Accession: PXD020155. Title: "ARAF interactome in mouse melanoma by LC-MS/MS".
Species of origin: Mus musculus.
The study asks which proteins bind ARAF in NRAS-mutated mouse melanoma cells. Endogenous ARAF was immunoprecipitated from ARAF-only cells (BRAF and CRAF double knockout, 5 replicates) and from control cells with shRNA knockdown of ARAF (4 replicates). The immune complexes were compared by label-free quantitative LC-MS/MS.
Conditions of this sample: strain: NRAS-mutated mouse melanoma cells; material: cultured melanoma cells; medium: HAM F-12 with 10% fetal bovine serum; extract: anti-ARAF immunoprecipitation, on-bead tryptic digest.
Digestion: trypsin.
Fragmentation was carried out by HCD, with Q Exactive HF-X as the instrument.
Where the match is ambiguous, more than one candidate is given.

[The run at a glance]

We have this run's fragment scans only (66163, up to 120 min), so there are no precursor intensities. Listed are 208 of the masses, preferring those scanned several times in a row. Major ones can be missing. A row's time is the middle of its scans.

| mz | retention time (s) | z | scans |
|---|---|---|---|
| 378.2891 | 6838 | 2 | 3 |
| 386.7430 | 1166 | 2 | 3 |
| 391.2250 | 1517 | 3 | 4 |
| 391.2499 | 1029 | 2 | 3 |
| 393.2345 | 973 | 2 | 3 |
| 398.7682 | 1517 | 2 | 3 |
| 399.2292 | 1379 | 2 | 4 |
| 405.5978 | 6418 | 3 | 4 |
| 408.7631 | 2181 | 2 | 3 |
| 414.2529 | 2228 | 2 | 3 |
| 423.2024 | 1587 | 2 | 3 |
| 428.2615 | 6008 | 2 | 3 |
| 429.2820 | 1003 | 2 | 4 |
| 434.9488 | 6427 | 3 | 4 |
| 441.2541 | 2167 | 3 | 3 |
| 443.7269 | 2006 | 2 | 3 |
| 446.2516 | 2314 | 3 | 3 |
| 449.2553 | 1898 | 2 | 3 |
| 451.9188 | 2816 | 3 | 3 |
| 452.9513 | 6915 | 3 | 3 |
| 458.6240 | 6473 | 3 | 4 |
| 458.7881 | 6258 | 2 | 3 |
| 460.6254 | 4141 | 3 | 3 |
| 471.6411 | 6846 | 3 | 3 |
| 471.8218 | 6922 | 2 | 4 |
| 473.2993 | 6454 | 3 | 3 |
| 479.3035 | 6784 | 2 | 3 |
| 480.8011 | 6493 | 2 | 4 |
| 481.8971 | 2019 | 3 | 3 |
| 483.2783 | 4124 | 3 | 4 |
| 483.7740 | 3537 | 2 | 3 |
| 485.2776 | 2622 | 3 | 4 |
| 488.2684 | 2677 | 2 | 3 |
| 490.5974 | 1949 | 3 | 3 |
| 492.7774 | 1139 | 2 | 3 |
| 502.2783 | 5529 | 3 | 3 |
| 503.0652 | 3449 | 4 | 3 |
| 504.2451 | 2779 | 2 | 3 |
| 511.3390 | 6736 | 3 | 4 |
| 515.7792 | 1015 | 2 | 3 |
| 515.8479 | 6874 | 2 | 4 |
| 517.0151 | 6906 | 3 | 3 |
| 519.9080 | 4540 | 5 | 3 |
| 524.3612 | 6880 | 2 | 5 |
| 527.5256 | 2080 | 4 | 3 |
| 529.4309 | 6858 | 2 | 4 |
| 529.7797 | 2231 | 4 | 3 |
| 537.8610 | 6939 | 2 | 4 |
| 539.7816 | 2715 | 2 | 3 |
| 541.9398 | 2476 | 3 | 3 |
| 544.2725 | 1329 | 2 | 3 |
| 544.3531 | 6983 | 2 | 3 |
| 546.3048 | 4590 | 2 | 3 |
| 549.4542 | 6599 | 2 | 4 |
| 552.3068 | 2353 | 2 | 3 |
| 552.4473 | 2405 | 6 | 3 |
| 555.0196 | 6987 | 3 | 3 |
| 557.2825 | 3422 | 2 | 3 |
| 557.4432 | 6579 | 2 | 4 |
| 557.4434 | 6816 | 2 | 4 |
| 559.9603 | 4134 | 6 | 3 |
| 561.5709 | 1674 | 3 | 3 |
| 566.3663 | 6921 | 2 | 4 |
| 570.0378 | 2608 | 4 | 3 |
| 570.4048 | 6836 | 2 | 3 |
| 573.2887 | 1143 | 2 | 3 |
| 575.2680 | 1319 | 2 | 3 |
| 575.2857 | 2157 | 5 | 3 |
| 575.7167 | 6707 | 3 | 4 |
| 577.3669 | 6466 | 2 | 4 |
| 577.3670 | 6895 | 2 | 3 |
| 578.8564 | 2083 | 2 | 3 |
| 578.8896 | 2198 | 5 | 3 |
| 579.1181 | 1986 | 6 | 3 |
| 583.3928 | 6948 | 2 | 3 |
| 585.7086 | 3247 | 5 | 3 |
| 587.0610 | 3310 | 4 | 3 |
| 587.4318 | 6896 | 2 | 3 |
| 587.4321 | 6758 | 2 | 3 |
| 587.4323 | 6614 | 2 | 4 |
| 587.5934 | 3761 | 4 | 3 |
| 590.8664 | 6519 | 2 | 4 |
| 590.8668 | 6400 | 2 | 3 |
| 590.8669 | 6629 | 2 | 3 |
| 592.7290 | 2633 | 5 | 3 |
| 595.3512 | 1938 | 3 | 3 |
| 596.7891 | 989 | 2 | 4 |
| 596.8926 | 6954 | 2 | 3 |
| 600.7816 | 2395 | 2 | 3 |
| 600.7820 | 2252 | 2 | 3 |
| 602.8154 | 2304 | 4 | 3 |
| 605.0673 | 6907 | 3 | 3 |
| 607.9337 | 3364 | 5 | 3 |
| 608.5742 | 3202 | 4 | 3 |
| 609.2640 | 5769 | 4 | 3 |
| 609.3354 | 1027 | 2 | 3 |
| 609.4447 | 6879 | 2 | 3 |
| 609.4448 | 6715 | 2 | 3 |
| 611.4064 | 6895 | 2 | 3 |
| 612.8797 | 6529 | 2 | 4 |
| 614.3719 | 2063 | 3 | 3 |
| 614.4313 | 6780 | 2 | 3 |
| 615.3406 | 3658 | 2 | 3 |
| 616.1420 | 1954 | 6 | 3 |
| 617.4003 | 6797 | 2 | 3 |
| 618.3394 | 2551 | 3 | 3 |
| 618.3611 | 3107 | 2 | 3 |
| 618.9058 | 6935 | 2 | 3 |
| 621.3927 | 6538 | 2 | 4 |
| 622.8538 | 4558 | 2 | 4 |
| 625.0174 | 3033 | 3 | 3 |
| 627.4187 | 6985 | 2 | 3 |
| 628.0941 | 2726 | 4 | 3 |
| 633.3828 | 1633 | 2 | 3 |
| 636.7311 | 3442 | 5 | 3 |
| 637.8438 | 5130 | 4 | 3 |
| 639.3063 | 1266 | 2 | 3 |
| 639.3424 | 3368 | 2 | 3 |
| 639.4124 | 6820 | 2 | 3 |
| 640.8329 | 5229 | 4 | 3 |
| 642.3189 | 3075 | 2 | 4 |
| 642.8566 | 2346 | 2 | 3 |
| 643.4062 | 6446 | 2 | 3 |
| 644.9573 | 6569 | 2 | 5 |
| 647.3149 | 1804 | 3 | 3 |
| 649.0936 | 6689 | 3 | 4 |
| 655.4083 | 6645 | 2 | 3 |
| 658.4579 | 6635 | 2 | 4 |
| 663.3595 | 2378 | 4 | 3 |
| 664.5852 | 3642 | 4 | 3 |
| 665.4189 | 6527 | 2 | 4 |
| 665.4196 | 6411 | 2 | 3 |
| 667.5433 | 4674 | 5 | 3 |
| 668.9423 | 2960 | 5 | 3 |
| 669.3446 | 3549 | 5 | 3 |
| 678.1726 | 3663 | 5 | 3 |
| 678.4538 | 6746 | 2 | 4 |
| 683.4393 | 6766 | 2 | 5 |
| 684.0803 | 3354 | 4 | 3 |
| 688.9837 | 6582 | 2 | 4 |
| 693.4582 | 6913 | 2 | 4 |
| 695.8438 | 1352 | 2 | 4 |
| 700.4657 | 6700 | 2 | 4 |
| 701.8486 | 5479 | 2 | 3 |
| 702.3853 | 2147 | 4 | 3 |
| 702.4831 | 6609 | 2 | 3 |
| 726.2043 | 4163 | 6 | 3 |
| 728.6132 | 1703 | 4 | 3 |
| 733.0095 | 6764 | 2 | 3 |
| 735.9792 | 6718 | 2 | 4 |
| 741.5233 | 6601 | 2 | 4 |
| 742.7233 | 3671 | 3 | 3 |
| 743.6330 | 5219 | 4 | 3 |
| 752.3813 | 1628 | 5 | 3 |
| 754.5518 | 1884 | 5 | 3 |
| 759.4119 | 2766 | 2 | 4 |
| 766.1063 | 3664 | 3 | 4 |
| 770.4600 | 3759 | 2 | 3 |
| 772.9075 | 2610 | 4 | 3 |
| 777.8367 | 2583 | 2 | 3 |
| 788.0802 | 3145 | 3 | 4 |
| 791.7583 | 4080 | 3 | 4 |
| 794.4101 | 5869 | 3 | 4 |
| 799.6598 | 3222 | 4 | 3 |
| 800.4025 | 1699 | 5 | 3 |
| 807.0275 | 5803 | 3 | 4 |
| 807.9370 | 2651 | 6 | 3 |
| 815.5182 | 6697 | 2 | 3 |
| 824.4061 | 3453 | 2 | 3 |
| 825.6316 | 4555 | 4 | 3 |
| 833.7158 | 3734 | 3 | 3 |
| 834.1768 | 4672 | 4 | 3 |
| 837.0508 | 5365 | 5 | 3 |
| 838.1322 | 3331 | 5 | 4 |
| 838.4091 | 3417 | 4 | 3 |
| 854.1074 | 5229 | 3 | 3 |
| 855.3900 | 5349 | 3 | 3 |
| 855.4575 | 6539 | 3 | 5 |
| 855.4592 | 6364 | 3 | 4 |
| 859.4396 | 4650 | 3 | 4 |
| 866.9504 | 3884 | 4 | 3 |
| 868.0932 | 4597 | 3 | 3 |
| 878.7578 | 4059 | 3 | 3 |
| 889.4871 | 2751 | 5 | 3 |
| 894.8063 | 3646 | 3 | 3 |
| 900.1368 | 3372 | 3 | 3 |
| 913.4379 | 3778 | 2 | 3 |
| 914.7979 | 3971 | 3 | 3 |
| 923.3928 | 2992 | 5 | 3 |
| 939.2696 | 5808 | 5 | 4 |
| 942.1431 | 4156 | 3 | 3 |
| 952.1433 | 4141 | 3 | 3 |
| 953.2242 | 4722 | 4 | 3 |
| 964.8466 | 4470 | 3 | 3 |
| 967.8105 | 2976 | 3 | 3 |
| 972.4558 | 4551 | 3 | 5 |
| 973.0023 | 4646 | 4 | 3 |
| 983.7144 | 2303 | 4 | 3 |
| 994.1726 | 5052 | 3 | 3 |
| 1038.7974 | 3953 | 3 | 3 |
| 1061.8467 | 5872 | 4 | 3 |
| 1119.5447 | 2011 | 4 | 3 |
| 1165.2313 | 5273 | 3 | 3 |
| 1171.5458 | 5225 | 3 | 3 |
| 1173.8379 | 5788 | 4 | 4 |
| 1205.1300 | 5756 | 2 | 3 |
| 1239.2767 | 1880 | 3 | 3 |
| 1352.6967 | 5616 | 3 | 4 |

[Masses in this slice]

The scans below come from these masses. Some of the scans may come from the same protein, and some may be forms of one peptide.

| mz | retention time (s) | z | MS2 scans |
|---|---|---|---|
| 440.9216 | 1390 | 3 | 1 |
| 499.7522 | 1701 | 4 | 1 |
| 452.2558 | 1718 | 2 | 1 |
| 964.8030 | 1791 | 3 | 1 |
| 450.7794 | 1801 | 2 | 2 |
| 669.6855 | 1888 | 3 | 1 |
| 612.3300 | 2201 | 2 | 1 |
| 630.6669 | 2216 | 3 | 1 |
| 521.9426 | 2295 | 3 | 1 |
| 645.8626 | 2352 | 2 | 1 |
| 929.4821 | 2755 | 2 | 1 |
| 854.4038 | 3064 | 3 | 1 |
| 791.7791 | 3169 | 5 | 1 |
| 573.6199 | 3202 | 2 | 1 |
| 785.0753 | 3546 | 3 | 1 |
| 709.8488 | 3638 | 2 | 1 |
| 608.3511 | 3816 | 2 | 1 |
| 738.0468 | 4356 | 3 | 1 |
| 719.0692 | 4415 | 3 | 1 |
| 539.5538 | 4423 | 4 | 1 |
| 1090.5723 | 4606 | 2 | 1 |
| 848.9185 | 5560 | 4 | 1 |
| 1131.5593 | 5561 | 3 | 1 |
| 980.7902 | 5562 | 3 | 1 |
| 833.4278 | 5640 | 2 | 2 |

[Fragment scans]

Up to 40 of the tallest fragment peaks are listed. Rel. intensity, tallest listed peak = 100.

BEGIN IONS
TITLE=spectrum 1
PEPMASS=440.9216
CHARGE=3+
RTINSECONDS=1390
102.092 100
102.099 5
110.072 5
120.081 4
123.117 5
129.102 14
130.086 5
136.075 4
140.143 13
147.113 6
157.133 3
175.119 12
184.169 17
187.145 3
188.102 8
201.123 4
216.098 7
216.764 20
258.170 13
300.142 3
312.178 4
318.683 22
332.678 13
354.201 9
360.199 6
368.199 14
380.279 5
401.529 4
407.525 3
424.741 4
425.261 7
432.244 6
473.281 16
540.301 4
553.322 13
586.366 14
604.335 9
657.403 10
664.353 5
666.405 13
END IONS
Suggested sequence: IQREHALLNAR (0.99)
Protein: Activating signal cointegrator 1 complex subunit 3 (Ascc3, E9PZJ8)
Peaks accounted for: immonium H = 110.072, y1 = 175.119, b5 2+ = 332.678, y3 = 360.199, b6 2+ = 368.199, b7 2+ = 424.741, y4 = 473.281, y9 2+ = 540.301, y5 = 586.366, y10 2+ = 604.335, y6 = 657.403, b5 = 664.353

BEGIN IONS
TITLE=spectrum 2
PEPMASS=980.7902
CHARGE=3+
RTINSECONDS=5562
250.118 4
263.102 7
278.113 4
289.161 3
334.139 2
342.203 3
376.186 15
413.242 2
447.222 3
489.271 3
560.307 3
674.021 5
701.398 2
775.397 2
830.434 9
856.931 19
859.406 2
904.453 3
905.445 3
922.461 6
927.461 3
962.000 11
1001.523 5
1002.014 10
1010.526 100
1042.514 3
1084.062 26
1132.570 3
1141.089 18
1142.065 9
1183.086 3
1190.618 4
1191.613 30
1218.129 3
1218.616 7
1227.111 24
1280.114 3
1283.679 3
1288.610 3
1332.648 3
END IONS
Suggested sequence: NYSPYYNTIDDLKDQIVDLTVGNNK with a calcium ion in place of two protons (+37.947 Da) (unlocalised) (0.40)
Protein: Keratin, type I cytoskeletal 9 (KRT9, P35527, Homo sapiens) (or a close relative), a common contaminant, if the peptide is right
Peaks accounted for: a2 = 250.118, b2 = 278.113, y22 3+ = 859.406, y22-NH3 2+ = 1280.114, y22 2+ = 1288.610

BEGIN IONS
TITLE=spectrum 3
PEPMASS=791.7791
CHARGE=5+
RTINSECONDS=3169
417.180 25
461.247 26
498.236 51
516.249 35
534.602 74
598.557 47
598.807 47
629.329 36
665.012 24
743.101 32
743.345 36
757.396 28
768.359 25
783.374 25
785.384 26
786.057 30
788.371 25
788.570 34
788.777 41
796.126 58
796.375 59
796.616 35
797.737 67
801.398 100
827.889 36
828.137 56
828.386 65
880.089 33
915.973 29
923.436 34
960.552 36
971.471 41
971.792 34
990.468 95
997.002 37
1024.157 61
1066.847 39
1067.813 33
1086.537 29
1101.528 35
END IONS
Suggested sequence: TPMSVLQQTGGSMMDGPGPRIPDHPRSSVPENHAQSR (0.90)
Protein: Serine/arginine repetitive matrix protein 2 (Srrm2, Q8BTI8)
Peaks accounted for: b4 = 417.180, y4 = 461.247, b5-H2O = 498.236, b5 = 516.249, y14 3+ = 534.602, b6 = 629.329, b7 = 757.396, prec-NH3 5+ = 788.371, prec-NH3 5+ isotope = 788.570, prec-NH3 5+ 2nd isotope = 788.777, y22 3+ = 797.737, y14 2+ = 801.398, y25 3+ = 923.436, y27 3+ = 971.471, y28 3+ = 990.468, y29 3+ = 1024.157, y30 3+ = 1066.847

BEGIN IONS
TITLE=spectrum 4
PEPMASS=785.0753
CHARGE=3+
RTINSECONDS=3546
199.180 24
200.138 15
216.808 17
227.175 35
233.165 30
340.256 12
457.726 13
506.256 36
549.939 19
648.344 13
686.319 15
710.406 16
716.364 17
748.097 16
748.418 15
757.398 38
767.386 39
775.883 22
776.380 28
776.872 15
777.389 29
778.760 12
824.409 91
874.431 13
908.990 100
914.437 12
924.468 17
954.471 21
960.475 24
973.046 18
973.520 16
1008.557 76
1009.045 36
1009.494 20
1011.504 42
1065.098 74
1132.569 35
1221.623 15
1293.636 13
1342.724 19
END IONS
Suggested sequence: TSSASRPNFLAPLPHEMTQLR (0.90)
Protein: SH3 and PX domain-containing protein 2B (Sh3pxd2b, A2AAY5)
Peaks accounted for: y7 2+ = 457.726, y8 2+ = 506.256, y5 = 648.344, y6 = 777.389, y7 = 914.437, b18-H2O 2+ = 960.475, y8 = 1011.504, b11 = 1132.569, y10 = 1221.623, b13 = 1342.724

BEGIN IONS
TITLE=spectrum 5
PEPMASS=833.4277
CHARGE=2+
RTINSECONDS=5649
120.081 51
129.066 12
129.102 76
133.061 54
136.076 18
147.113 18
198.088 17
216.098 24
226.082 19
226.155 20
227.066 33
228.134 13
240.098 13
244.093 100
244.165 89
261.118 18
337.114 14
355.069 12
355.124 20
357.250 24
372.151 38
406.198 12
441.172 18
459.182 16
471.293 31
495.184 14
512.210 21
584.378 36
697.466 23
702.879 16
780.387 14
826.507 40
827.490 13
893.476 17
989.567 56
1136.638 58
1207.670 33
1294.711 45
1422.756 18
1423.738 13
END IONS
Suggested sequence: none found

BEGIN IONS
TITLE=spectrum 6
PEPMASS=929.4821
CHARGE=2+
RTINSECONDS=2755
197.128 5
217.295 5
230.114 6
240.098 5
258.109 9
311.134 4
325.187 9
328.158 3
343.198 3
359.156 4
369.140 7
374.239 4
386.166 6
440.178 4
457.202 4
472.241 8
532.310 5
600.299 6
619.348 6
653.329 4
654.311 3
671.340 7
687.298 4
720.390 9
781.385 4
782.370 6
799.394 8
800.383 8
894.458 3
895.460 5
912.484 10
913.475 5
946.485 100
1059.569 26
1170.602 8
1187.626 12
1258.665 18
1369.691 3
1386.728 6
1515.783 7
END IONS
Suggested sequence: LTQEQAQLPETSGTNIK (0.99)
Protein: Interferon-activable protein 203 (Ifi203, O35368)
Peaks accounted for: b2-H2O = 197.128, internal-TQ = 230.114, internal-QE-H2O = 240.098, internal-QE = 258.109, b3-H2O = 325.187, b3 = 343.198, internal-TQE = 359.156, y3 = 374.239, internal-QEQ = 386.166, internal-QEQA = 457.202, b4 = 472.241, y5 = 532.310, b5 = 600.299, y6 = 619.348, b6-H2O = 653.329, b6-NH3 = 654.311, b6 = 671.340, y7 = 720.390, b7-H2O = 781.385, b7-NH3 = 782.370, b7 = 799.394, b8-NH3 = 895.460, b8 = 912.484, y9 = 946.485, y10 = 1059.569, y11-NH3 = 1170.602, y11 = 1187.626, y12 = 1258.665, y13-NH3 = 1369.691, y13 = 1386.728, y14 = 1515.783

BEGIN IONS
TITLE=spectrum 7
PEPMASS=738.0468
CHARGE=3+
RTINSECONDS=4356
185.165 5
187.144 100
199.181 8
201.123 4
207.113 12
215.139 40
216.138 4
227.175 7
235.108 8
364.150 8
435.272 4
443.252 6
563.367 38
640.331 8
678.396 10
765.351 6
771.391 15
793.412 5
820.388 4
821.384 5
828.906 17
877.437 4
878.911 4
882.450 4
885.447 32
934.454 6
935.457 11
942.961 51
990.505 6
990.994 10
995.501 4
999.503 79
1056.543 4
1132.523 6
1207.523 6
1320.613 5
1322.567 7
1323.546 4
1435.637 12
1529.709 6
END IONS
Suggested sequence: TLLDIDNTRM[+31.9898]TLDDFRIK (0.35)
Protein: Keratin, type I cytoskeletal 9 (KRT9, P35527, Homo sapiens) (or a close relative), a common contaminant, if the peptide is right
Peaks accounted for: a2 = 187.144, internal-LL-CO = 199.181, b2 = 215.139, internal-LL = 227.175, b4 = 443.252, y4 = 563.367, y5 = 678.396, y12 2+ = 771.391, y13-NH3 2+ = 820.388, y13 2+ = 828.906, y14 2+ = 885.447, y15-NH3 2+ = 934.454, y15 2+ = 942.961, y16-H2O 2+ = 990.505, y16-NH3 2+ = 990.994, y16 2+ = 999.503

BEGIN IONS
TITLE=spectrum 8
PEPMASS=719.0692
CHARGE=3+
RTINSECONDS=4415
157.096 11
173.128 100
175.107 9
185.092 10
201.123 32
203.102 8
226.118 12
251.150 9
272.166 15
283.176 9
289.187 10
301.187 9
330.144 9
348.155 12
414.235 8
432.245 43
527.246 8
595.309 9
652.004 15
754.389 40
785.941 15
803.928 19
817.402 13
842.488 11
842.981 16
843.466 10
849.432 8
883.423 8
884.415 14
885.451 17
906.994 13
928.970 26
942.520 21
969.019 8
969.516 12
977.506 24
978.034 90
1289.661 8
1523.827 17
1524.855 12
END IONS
Suggested sequence: TVAAELAIFRVFNKYPTSK (0.90)
Protein: Activating signal cointegrator 1 complex subunit 3 (Ascc3, E9PZJ8)
Peaks accounted for: a2 = 173.128, b2 = 201.123, y4-H2O = 414.235, y4 = 432.245, y5 = 595.309, y13 2+ = 785.941, y14 2+ = 842.488, y15 2+ = 906.994, y16 2+ = 942.520, y17-NH3 2+ = 969.516, y17 2+ = 978.034

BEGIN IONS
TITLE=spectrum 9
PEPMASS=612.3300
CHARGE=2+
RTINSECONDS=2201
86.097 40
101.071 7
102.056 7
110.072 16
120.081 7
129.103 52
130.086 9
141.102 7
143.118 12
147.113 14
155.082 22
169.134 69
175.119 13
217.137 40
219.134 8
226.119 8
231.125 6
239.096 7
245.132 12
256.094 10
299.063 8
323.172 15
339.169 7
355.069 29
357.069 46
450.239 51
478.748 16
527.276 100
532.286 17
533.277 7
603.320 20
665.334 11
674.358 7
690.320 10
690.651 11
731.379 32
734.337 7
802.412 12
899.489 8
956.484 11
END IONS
Suggested sequence: GIPGPAGAAGATGAR (0.99)
Protein: Collagen alpha-2(I) chain (Col1a2, Q01149)
Peaks accounted for: immonium L/I = 86.097, a2 = 143.118, internal-PG = 155.082, y1 = 175.119, internal-GPA = 226.119, internal-PGPA = 323.172, y11 2+ = 450.239, y12 2+ = 478.748, y13 2+ = 527.276, y6 = 532.286, y7 = 603.320, y8 = 674.358, y9 = 731.379, y10 = 802.412, y12 = 956.484

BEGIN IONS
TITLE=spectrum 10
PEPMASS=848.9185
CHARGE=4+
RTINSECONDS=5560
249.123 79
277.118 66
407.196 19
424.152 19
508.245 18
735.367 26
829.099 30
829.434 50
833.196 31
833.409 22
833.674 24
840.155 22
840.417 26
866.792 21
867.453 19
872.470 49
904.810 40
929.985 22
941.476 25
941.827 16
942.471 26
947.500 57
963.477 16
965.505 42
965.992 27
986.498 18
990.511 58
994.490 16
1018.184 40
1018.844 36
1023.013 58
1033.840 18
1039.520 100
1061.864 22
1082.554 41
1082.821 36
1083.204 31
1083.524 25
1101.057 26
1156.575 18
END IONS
Suggested sequence: FEM[+15.9949]EQNLRQGVDADINGLRQVLDNLTMEK (0.99)
Protein: Keratin, type I cytoskeletal 9 (KRT9, P35527, Homo sapiens) (or a close relative), a common contaminant
Peaks accounted for: a2 = 249.123, b2 = 277.118, y3 = 407.196, b3 = 424.152, y4 = 508.245, y6 = 735.367, y22 3+ = 829.099, y22 3+ isotope = 829.434, y23 3+ = 866.792, y15 2+ = 872.470, y24 3+ = 904.810, y16 2+ = 929.985, y25 3+ = 947.500, y8 = 963.477, y17 2+ = 965.505, y26 3+ = 990.511, y18 2+ = 1023.013, y27 3+ = 1039.520, y28 3+ = 1082.554, y20 2+ = 1101.057, y21-NH3 2+ = 1156.575

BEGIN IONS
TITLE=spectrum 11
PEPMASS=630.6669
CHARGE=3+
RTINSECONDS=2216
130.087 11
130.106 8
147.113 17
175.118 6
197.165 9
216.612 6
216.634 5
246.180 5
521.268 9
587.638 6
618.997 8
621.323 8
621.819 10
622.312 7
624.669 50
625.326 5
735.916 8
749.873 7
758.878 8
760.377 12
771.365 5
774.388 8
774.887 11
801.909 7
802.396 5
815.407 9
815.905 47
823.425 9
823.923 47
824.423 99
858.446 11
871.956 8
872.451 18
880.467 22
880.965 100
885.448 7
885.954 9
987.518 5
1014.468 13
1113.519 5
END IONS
Suggested sequence: SIRNPMRADSISTSNIK (0.90)
Protein: Nuclear cap-binding protein subunit 3 (Ncbp3, Q8BZR9)
Peaks accounted for: y1-NH3 = 130.087, y1 = 147.113, b9 2+ = 521.268, b11 2+ = 621.323, prec-H2O 3+ = 624.669, b14-H2O 2+ = 749.873, b14 2+ = 758.878, b15 2+ = 815.905, b16 2+ = 872.451

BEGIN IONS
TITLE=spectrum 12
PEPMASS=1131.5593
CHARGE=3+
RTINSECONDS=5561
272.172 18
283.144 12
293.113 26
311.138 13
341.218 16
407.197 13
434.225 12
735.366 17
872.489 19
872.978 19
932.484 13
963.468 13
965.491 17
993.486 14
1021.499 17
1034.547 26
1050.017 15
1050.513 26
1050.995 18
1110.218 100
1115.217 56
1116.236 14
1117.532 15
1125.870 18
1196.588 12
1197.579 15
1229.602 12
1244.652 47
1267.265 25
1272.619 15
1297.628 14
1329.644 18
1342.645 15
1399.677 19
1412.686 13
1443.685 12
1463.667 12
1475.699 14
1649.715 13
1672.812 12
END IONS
The same neutral mass as scan 10, at another charge and at about the same time. Shared peaks include scan 10's y3, y6, y8, y15 2+ and y17 2+.
Suggested sequence: FEM[+15.9949]EQNLRQGVDADINGLRQVLDNLTMEK (0.60)
Protein: Keratin, type I cytoskeletal 9 (KRT9, P35527, Homo sapiens) (or a close relative), a common contaminant, if the peptide is right
Peaks accounted for: y3 = 407.197, y6 = 735.366, y15 2+ = 872.489, y8 = 963.468, y17 2+ = 965.491, prec-CH4SO 3+ = 1110.218, prec-NH3 3+ = 1125.870, b23 2+ = 1329.644, b12 = 1463.667, b14 = 1649.715

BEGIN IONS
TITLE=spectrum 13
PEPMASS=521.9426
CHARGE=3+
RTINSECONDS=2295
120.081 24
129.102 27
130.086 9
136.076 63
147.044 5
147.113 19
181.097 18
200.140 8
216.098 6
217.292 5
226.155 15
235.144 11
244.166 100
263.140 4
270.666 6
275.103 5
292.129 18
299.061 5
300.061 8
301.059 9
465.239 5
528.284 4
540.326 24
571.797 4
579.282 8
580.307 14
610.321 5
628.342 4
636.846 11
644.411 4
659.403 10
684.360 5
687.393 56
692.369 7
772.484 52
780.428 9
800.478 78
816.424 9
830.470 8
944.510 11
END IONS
Suggested sequence: YQISQNGEVRLEK (0.99)
Protein: 5'-3' exoribonuclease 1 (Xrn1, P97789)
Peaks accounted for: y1-H2O = 129.102, y1-NH3 = 130.086, immonium Y = 136.076, y1 = 147.113, b2-NH3 = 275.103, b2 = 292.129, y9-NH3 2+ = 528.284, y10-NH3 2+ = 571.797, b10-H2O 2+ = 579.282, y10 2+ = 580.307, y11-NH3 2+ = 628.342, y11 2+ = 636.846, y5 = 644.411, y12-NH3 2+ = 692.369, y7 = 830.470, y8 = 944.510

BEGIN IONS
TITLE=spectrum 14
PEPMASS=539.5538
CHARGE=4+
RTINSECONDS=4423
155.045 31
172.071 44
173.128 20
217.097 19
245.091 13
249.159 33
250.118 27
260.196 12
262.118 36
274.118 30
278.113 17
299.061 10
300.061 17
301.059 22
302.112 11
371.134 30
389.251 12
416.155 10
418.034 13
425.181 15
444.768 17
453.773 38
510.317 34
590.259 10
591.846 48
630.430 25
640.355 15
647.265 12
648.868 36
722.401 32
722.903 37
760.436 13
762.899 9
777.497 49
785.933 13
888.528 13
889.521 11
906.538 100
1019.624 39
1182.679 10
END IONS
Suggested sequence: TVAAELAIFRVFNKYPTSK (0.60)
Protein: Activating signal cointegrator 1 complex subunit 3 (Ascc3, E9PZJ8), if the peptide is right
Peaks accounted for: a2 = 173.128, y13 2+ = 785.933
Likely also present: GNFNYIEFTRILK (3+), giving b2 = 172.071, y2 = 260.196, y5 = 630.430, y6 = 777.497, y7 = 906.538, y8 = 1019.624

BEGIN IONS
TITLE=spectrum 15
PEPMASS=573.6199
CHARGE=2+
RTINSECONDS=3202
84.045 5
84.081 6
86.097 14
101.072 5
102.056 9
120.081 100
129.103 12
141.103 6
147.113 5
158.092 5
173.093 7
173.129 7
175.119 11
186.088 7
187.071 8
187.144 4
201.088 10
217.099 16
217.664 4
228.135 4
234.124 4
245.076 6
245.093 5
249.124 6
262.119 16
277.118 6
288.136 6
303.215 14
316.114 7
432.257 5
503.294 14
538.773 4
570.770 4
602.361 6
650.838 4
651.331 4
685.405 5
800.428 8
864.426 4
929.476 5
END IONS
Suggested sequence: none found

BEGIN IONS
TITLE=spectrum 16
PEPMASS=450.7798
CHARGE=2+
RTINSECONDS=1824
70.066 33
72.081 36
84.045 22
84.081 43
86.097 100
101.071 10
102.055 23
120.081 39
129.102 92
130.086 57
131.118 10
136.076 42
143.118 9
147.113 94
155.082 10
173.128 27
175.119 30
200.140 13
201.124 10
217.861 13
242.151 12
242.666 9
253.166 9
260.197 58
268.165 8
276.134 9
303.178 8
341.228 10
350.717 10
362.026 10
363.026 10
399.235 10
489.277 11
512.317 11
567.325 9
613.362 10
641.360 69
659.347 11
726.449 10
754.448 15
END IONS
Suggested sequence: LREIELK (0.40); KLEAQAIK (0.20)
Peaks accounted for, taking the likeliest candidate: immonium E-H2O = 84.045, immonium K-NH3 = 84.081, immonium L/I = 86.097, immonium E = 102.055, y1-H2O = 129.102, y1-NH3 = 130.086, y1 = 147.113, b2-NH3 = 253.166, y2 = 260.197, b3 = 399.235, b4 = 512.317, b5 = 641.360, a6 = 726.449, b6 = 754.448

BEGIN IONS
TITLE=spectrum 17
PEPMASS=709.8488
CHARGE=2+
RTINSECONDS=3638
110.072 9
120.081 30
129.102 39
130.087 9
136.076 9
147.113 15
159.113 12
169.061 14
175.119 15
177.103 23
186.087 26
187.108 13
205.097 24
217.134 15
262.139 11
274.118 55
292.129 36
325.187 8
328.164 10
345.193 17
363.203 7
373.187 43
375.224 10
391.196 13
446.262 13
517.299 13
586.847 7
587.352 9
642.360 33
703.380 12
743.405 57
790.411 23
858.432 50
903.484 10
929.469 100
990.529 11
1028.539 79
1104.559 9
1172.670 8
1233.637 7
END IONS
Suggested sequence: GQENSLSWAALDK (0.99)
Protein: 5'-3' exoribonuclease 1 (Xrn1, P97789)
Peaks accounted for: y1-H2O = 129.102, y1-NH3 = 130.087, y1 = 147.113, b2-NH3 = 169.061, b2 = 186.087, y2 = 262.139, y3 = 375.224, y4 = 446.262, y5 = 517.299, y6 = 703.380, y7 = 790.411, y9 = 990.529, y10 = 1104.559
Likely also present: GFSVVADTPELQR (2+), giving y1 = 175.119, b2 = 205.097, b3 = 292.129, b4 = 391.196, y5 = 642.360, y6 = 743.405, y7 = 858.432, y8 = 929.469, y9 = 1028.539

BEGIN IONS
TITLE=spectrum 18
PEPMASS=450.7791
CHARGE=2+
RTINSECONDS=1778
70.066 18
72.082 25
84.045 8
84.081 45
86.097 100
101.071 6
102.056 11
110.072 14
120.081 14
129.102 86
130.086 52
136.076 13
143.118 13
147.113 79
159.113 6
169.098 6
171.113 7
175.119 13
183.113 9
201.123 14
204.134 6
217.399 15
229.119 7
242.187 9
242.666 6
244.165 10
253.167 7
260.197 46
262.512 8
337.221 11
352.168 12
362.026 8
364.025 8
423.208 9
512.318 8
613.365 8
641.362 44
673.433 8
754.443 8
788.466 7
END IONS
Suggested sequence: KLEAQAIK (0.30); LREIELK (0.20)
Protein: Synemin (Synm, Q8BPR2), if the peptide is right
Peaks accounted for, taking the likeliest candidate: immonium E-H2O = 84.045, immonium K-NH3 = 84.081, immonium L/I = 86.097, immonium Q = 101.071, immonium E = 102.056, y1-H2O = 129.102, y1-NH3 = 130.086, y1 = 147.113, b2 = 242.187, y2 = 260.197, a6 = 613.365, b6 = 641.362, b7 = 754.443

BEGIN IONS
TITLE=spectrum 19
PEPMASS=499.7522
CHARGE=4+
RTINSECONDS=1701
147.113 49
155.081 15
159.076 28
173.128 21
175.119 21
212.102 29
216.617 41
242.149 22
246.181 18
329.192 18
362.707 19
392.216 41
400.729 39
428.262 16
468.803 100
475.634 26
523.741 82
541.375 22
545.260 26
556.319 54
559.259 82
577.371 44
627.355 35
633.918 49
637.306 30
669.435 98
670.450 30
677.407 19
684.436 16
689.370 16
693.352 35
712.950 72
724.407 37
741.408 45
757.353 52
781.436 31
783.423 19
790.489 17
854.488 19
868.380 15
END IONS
Suggested sequence: unidentified

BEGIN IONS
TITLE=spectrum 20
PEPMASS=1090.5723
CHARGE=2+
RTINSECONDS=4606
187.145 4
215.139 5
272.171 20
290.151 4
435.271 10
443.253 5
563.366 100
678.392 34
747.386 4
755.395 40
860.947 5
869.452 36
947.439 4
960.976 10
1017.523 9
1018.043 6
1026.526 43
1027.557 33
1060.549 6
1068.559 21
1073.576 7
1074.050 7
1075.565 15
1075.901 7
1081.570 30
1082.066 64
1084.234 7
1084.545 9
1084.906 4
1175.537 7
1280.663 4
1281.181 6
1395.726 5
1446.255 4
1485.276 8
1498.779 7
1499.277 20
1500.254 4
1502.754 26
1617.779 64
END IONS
Suggested sequence: TLLDIDNTRMTLDDFRIK (0.90)
Protein: Keratin, type I cytoskeletal 9 (KRT9, P35527, Homo sapiens) (or a close relative), a common contaminant
Peaks accounted for: a2 = 187.145, b2 = 215.139, b4 = 443.253, y4 = 563.366, y5 = 678.392, y12 2+ = 755.395, y14 2+ = 869.452, b16 2+ = 960.976, b17 2+ = 1017.523, prec-H2O 2+ = 1081.570, prec-NH3 2+ = 1082.066, b13 = 1502.754, b14 = 1617.779

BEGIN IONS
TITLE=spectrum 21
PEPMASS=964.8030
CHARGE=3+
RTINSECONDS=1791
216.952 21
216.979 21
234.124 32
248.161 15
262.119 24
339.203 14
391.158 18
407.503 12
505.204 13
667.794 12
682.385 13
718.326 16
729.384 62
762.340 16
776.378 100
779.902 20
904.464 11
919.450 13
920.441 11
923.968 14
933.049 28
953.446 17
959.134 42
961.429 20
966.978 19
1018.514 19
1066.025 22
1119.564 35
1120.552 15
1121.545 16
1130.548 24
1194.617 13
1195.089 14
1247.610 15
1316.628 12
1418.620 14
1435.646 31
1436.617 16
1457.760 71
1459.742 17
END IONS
Suggested sequence: NFENKEAQSSQATPLQTNKPGSSEATK (0.99)
Protein: 5'-3' exoribonuclease 1 (Xrn1, P97789)
Peaks accounted for: a2 = 234.124, y2 = 248.161, b2 = 262.119, internal-PLQ = 339.203, b3 = 391.158, b4 = 505.204, b12 2+ = 667.794, internal-PLQTNK = 682.385, b13 2+ = 718.326, y14 2+ = 729.384, b6 = 762.340, y8 = 776.378, y15 2+ = 779.902, y9 = 904.464, prec-NH3 3+ = 959.134, b8 = 961.429, y10 = 1018.514, y21 2+ = 1066.025, y11 = 1119.564, y22-H2O 2+ = 1121.545, y22 2+ = 1130.548, y23 2+ = 1194.617, y12 = 1247.610, b13-NH3 = 1418.620, b13 = 1435.646, y14 = 1457.760

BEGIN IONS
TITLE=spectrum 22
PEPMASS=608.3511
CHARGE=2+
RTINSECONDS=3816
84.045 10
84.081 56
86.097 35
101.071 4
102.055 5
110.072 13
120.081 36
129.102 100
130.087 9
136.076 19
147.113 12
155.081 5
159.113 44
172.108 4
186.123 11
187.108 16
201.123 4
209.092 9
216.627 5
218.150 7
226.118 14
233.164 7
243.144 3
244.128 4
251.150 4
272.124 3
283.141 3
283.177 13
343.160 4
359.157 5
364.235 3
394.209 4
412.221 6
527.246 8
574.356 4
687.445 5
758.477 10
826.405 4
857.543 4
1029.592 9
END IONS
Suggested sequence: SVGDVALSQIVK (0.99)
Protein: Activating signal cointegrator 1 complex subunit 3 (Ascc3, E9PZJ8)
Peaks accounted for: immonium Q-NH3 = 84.045, immonium K-NH3 = 84.081, immonium L/I = 86.097, immonium Q = 101.071, y1-H2O = 129.102, y1-NH3 = 130.087, y1 = 147.113, a2 = 159.113, b2 = 187.108, b3-H2O = 226.118, b3 = 244.128, internal-VGD = 272.124, internal-GDVA = 343.160, b4 = 359.157, y5 = 574.356, y6 = 687.445, y7 = 758.477, y8 = 857.543, y10 = 1029.592

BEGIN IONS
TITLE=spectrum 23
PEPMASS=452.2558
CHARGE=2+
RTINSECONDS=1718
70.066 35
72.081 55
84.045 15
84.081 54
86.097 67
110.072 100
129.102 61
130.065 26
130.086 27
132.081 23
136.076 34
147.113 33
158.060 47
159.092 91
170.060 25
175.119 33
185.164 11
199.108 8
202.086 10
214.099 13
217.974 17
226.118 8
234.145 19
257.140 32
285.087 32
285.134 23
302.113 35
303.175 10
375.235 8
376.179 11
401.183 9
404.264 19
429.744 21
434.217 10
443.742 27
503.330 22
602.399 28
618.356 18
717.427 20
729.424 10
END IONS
Suggested sequence: WDVVTRK (0.99)
Protein: Activating signal cointegrator 1 complex subunit 3 (Ascc3, E9PZJ8)
Peaks accounted for: immonium V = 72.081, immonium K-NH3 = 84.081, y1-H2O = 129.102, y1-NH3 = 130.086, y1 = 147.113, immonium W = 159.092, b2 = 302.113, b3 = 401.183, y3 = 404.264, prec-NH3 2+ = 443.742, y4 = 503.330, y5 = 602.399, y6 = 717.427

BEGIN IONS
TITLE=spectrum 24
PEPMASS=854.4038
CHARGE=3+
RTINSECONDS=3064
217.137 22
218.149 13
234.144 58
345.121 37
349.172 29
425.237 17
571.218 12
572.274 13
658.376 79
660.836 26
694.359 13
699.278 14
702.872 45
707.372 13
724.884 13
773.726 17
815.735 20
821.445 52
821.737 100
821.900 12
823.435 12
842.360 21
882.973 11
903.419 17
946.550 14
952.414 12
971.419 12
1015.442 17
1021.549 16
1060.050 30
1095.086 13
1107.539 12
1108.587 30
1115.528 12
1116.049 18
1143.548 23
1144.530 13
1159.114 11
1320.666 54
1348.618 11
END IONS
Suggested sequence: SGMS[+79.9663]PEQSKTKPDSSIYPLVDSK (0.75); S[+79.9663]GMSPEQSKTKPDSSIYPLVDSK (0.20)
Protein: Serine/arginine repetitive matrix protein 2 (Srrm2, Q8BTI8)
Peaks accounted for, taking the likeliest candidate: y2 = 234.144, b4-H3PO4 = 345.121, y3 = 349.172, internal-PLVD = 425.237, b6-H3PO4 = 571.218, b11-H3PO4 2+ = 572.274, y6 = 658.376, y12 2+ = 660.836, b7-H3PO4 = 699.278, y13 2+ = 724.884, y7 = 821.445, prec-H3PO4 3+ = 821.737, y16 2+ = 882.973, b17-H3PO4 2+ = 903.419, b17 2+ = 952.414, b10-H3PO4 = 1015.442, y9 = 1021.549, y19 2+ = 1060.050, y10 = 1108.587, b21-H3PO4 2+ = 1115.528, y20 2+ = 1143.548, y12 = 1320.666

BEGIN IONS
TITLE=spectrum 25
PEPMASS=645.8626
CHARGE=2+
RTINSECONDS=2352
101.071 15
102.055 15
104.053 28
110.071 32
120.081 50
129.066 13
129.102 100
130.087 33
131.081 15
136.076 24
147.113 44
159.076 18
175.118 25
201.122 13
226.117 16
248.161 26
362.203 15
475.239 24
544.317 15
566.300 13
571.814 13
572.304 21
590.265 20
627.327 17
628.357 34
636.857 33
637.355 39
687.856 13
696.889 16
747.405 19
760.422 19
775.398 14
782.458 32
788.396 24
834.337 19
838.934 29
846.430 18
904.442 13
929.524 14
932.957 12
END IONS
Suggested sequence: QRISSPLFNTK (0.99)
Protein: UDP-N-acetylglucosamine--peptide N-acetylglucosaminyltransferase 110 kDa subunit (Ogt, Q8CGY8)
Peaks accounted for: a1 = 101.071, immonium F = 120.081, y1-H2O = 129.102, y1-NH3 = 130.087, y1 = 147.113, y2 = 248.161, y3 = 362.203, a5 = 544.317, b5 = 572.304, prec-H2O 2+ = 636.857, prec-NH3 2+ = 637.355, b7 = 782.458, b8 = 929.524

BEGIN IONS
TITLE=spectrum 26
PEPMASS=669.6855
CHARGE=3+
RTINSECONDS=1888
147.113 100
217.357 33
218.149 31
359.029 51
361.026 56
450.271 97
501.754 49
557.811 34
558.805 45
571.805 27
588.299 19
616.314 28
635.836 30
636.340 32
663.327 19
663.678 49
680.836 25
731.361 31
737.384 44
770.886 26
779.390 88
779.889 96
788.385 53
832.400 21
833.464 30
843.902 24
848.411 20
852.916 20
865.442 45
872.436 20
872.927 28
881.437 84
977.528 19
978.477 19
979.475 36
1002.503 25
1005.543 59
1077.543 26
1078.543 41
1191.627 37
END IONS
Suggested sequence: LPLRESHTAHQATDFGVK (0.90)
Protein: Plasminogen activator inhibitor 1 (Serpine1, P22777)
Peaks accounted for: y1 = 147.113, y4 = 450.271, y9 2+ = 501.754, b10 2+ = 571.805, b11 2+ = 635.836, b11 2+ isotope = 636.340, prec-H2O 3+ = 663.678, y7 = 737.384, b14-NH3 2+ = 770.886, b14 2+ = 779.390, b14 2+ isotope = 779.889, b7 = 833.464, y8-NH3 = 848.411, b15 2+ = 852.916, y8 = 865.442, b16-H2O 2+ = 872.436, b16-NH3 2+ = 872.927, b16 2+ = 881.437, y9 = 1002.503, b9 = 1005.543

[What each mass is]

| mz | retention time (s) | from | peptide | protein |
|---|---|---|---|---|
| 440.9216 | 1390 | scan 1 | IQREHALLNAR | Ascc3 |
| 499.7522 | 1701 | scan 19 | unknown | - |
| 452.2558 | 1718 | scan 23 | WDVVTRK | Ascc3 |
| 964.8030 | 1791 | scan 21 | NFENKEAQSSQATPLQTNKPGSSEATK | Xrn1 |
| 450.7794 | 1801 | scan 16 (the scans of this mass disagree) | LREIELK (only a guess) | - |
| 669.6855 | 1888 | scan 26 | LPLRESHTAHQATDFGVK | Serpine1 |
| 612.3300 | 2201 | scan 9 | GIPGPAGAAGATGAR | Col1a2 |
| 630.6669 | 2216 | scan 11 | SIRNPMRADSISTSNIK | Ncbp3 |
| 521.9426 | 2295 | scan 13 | YQISQNGEVRLEK | Xrn1 |
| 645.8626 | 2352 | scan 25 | QRISSPLFNTK | Ogt |
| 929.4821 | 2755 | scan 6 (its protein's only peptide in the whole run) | LTQEQAQLPETSGTNIK | Ifi203 (rests on one peptide) |
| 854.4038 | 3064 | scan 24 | SGMS[+79.9663]PEQSKTKPDSSIYPLVDSK (site uncertain) | Srrm2 |
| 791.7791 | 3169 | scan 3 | TPMSVLQQTGGSMMDGPGPRIPDHPRSSVPENHAQSR | Srrm2 |
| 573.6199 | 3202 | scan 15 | unknown | - |
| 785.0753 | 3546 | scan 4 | TSSASRPNFLAPLPHEMTQLR | Sh3pxd2b |
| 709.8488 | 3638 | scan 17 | GQENSLSWAALDK | Xrn1 |
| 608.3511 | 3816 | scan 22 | SVGDVALSQIVK | Ascc3 |
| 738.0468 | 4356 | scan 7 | TLLDIDNTRM[+31.9898]TLDDFRIK (only a guess) | KRT9 of Homo sapiens (or a close relative), a contaminant, if the peptide is right |
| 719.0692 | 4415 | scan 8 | TVAAELAIFRVFNKYPTSK | Ascc3 |
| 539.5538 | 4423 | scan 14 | TVAAELAIFRVFNKYPTSK (uncertain) | Ascc3, if the peptide is right |
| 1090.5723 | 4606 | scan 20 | TLLDIDNTRMTLDDFRIK | KRT9 of Homo sapiens (or a close relative), a contaminant |
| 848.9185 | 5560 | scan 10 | FEM[+15.9949]EQNLRQGVDADINGLRQVLDNLTMEK | KRT9 of Homo sapiens (or a close relative), a contaminant |
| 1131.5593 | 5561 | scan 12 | FEM[+15.9949]EQNLRQGVDADINGLRQVLDNLTMEK (uncertain) | KRT9 of Homo sapiens (or a close relative), a contaminant, if the peptide is right |
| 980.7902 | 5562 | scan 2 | NYSPYYNTIDDLKDQIVDLTVGNNK, carrying a calcium ion in place of two protons (+37.947 Da) at an undetermined site (only a guess) | KRT9 of Homo sapiens (or a close relative), a contaminant, if the peptide is right |
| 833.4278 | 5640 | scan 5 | unknown | - |

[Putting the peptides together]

- Scans 1, 8, 22 and 23: 4 peptides of Activating signal cointegrator 1 complex subunit 3 (Ascc3, E9PZJ8). These scans cover residues 375-385, 589-607 and 1357-1375 of its 2198 residues. Scan 14 may belong here too.
- Scans 3 and 24: 2 peptides of Serine/arginine repetitive matrix protein 2 (Srrm2, Q8BTI8). These scans cover residues 1094-1116 and 2096-2132 of its 2703 residues.
- Scans 10 and 20: 2 peptides of Keratin, type I cytoskeletal 9 (KRT9, P35527, Homo sapiens), a common contaminant. These scans cover residues 225-271 of its 623 residues. Scans 2, 7 and 12 may belong here too.
- Scans 13, 17 and 21: 3 peptides of 5'-3' exoribonuclease 1 (Xrn1, P97789). These scans cover residues 392-404, 806-818 and 1632-1658 of its 1719 residues.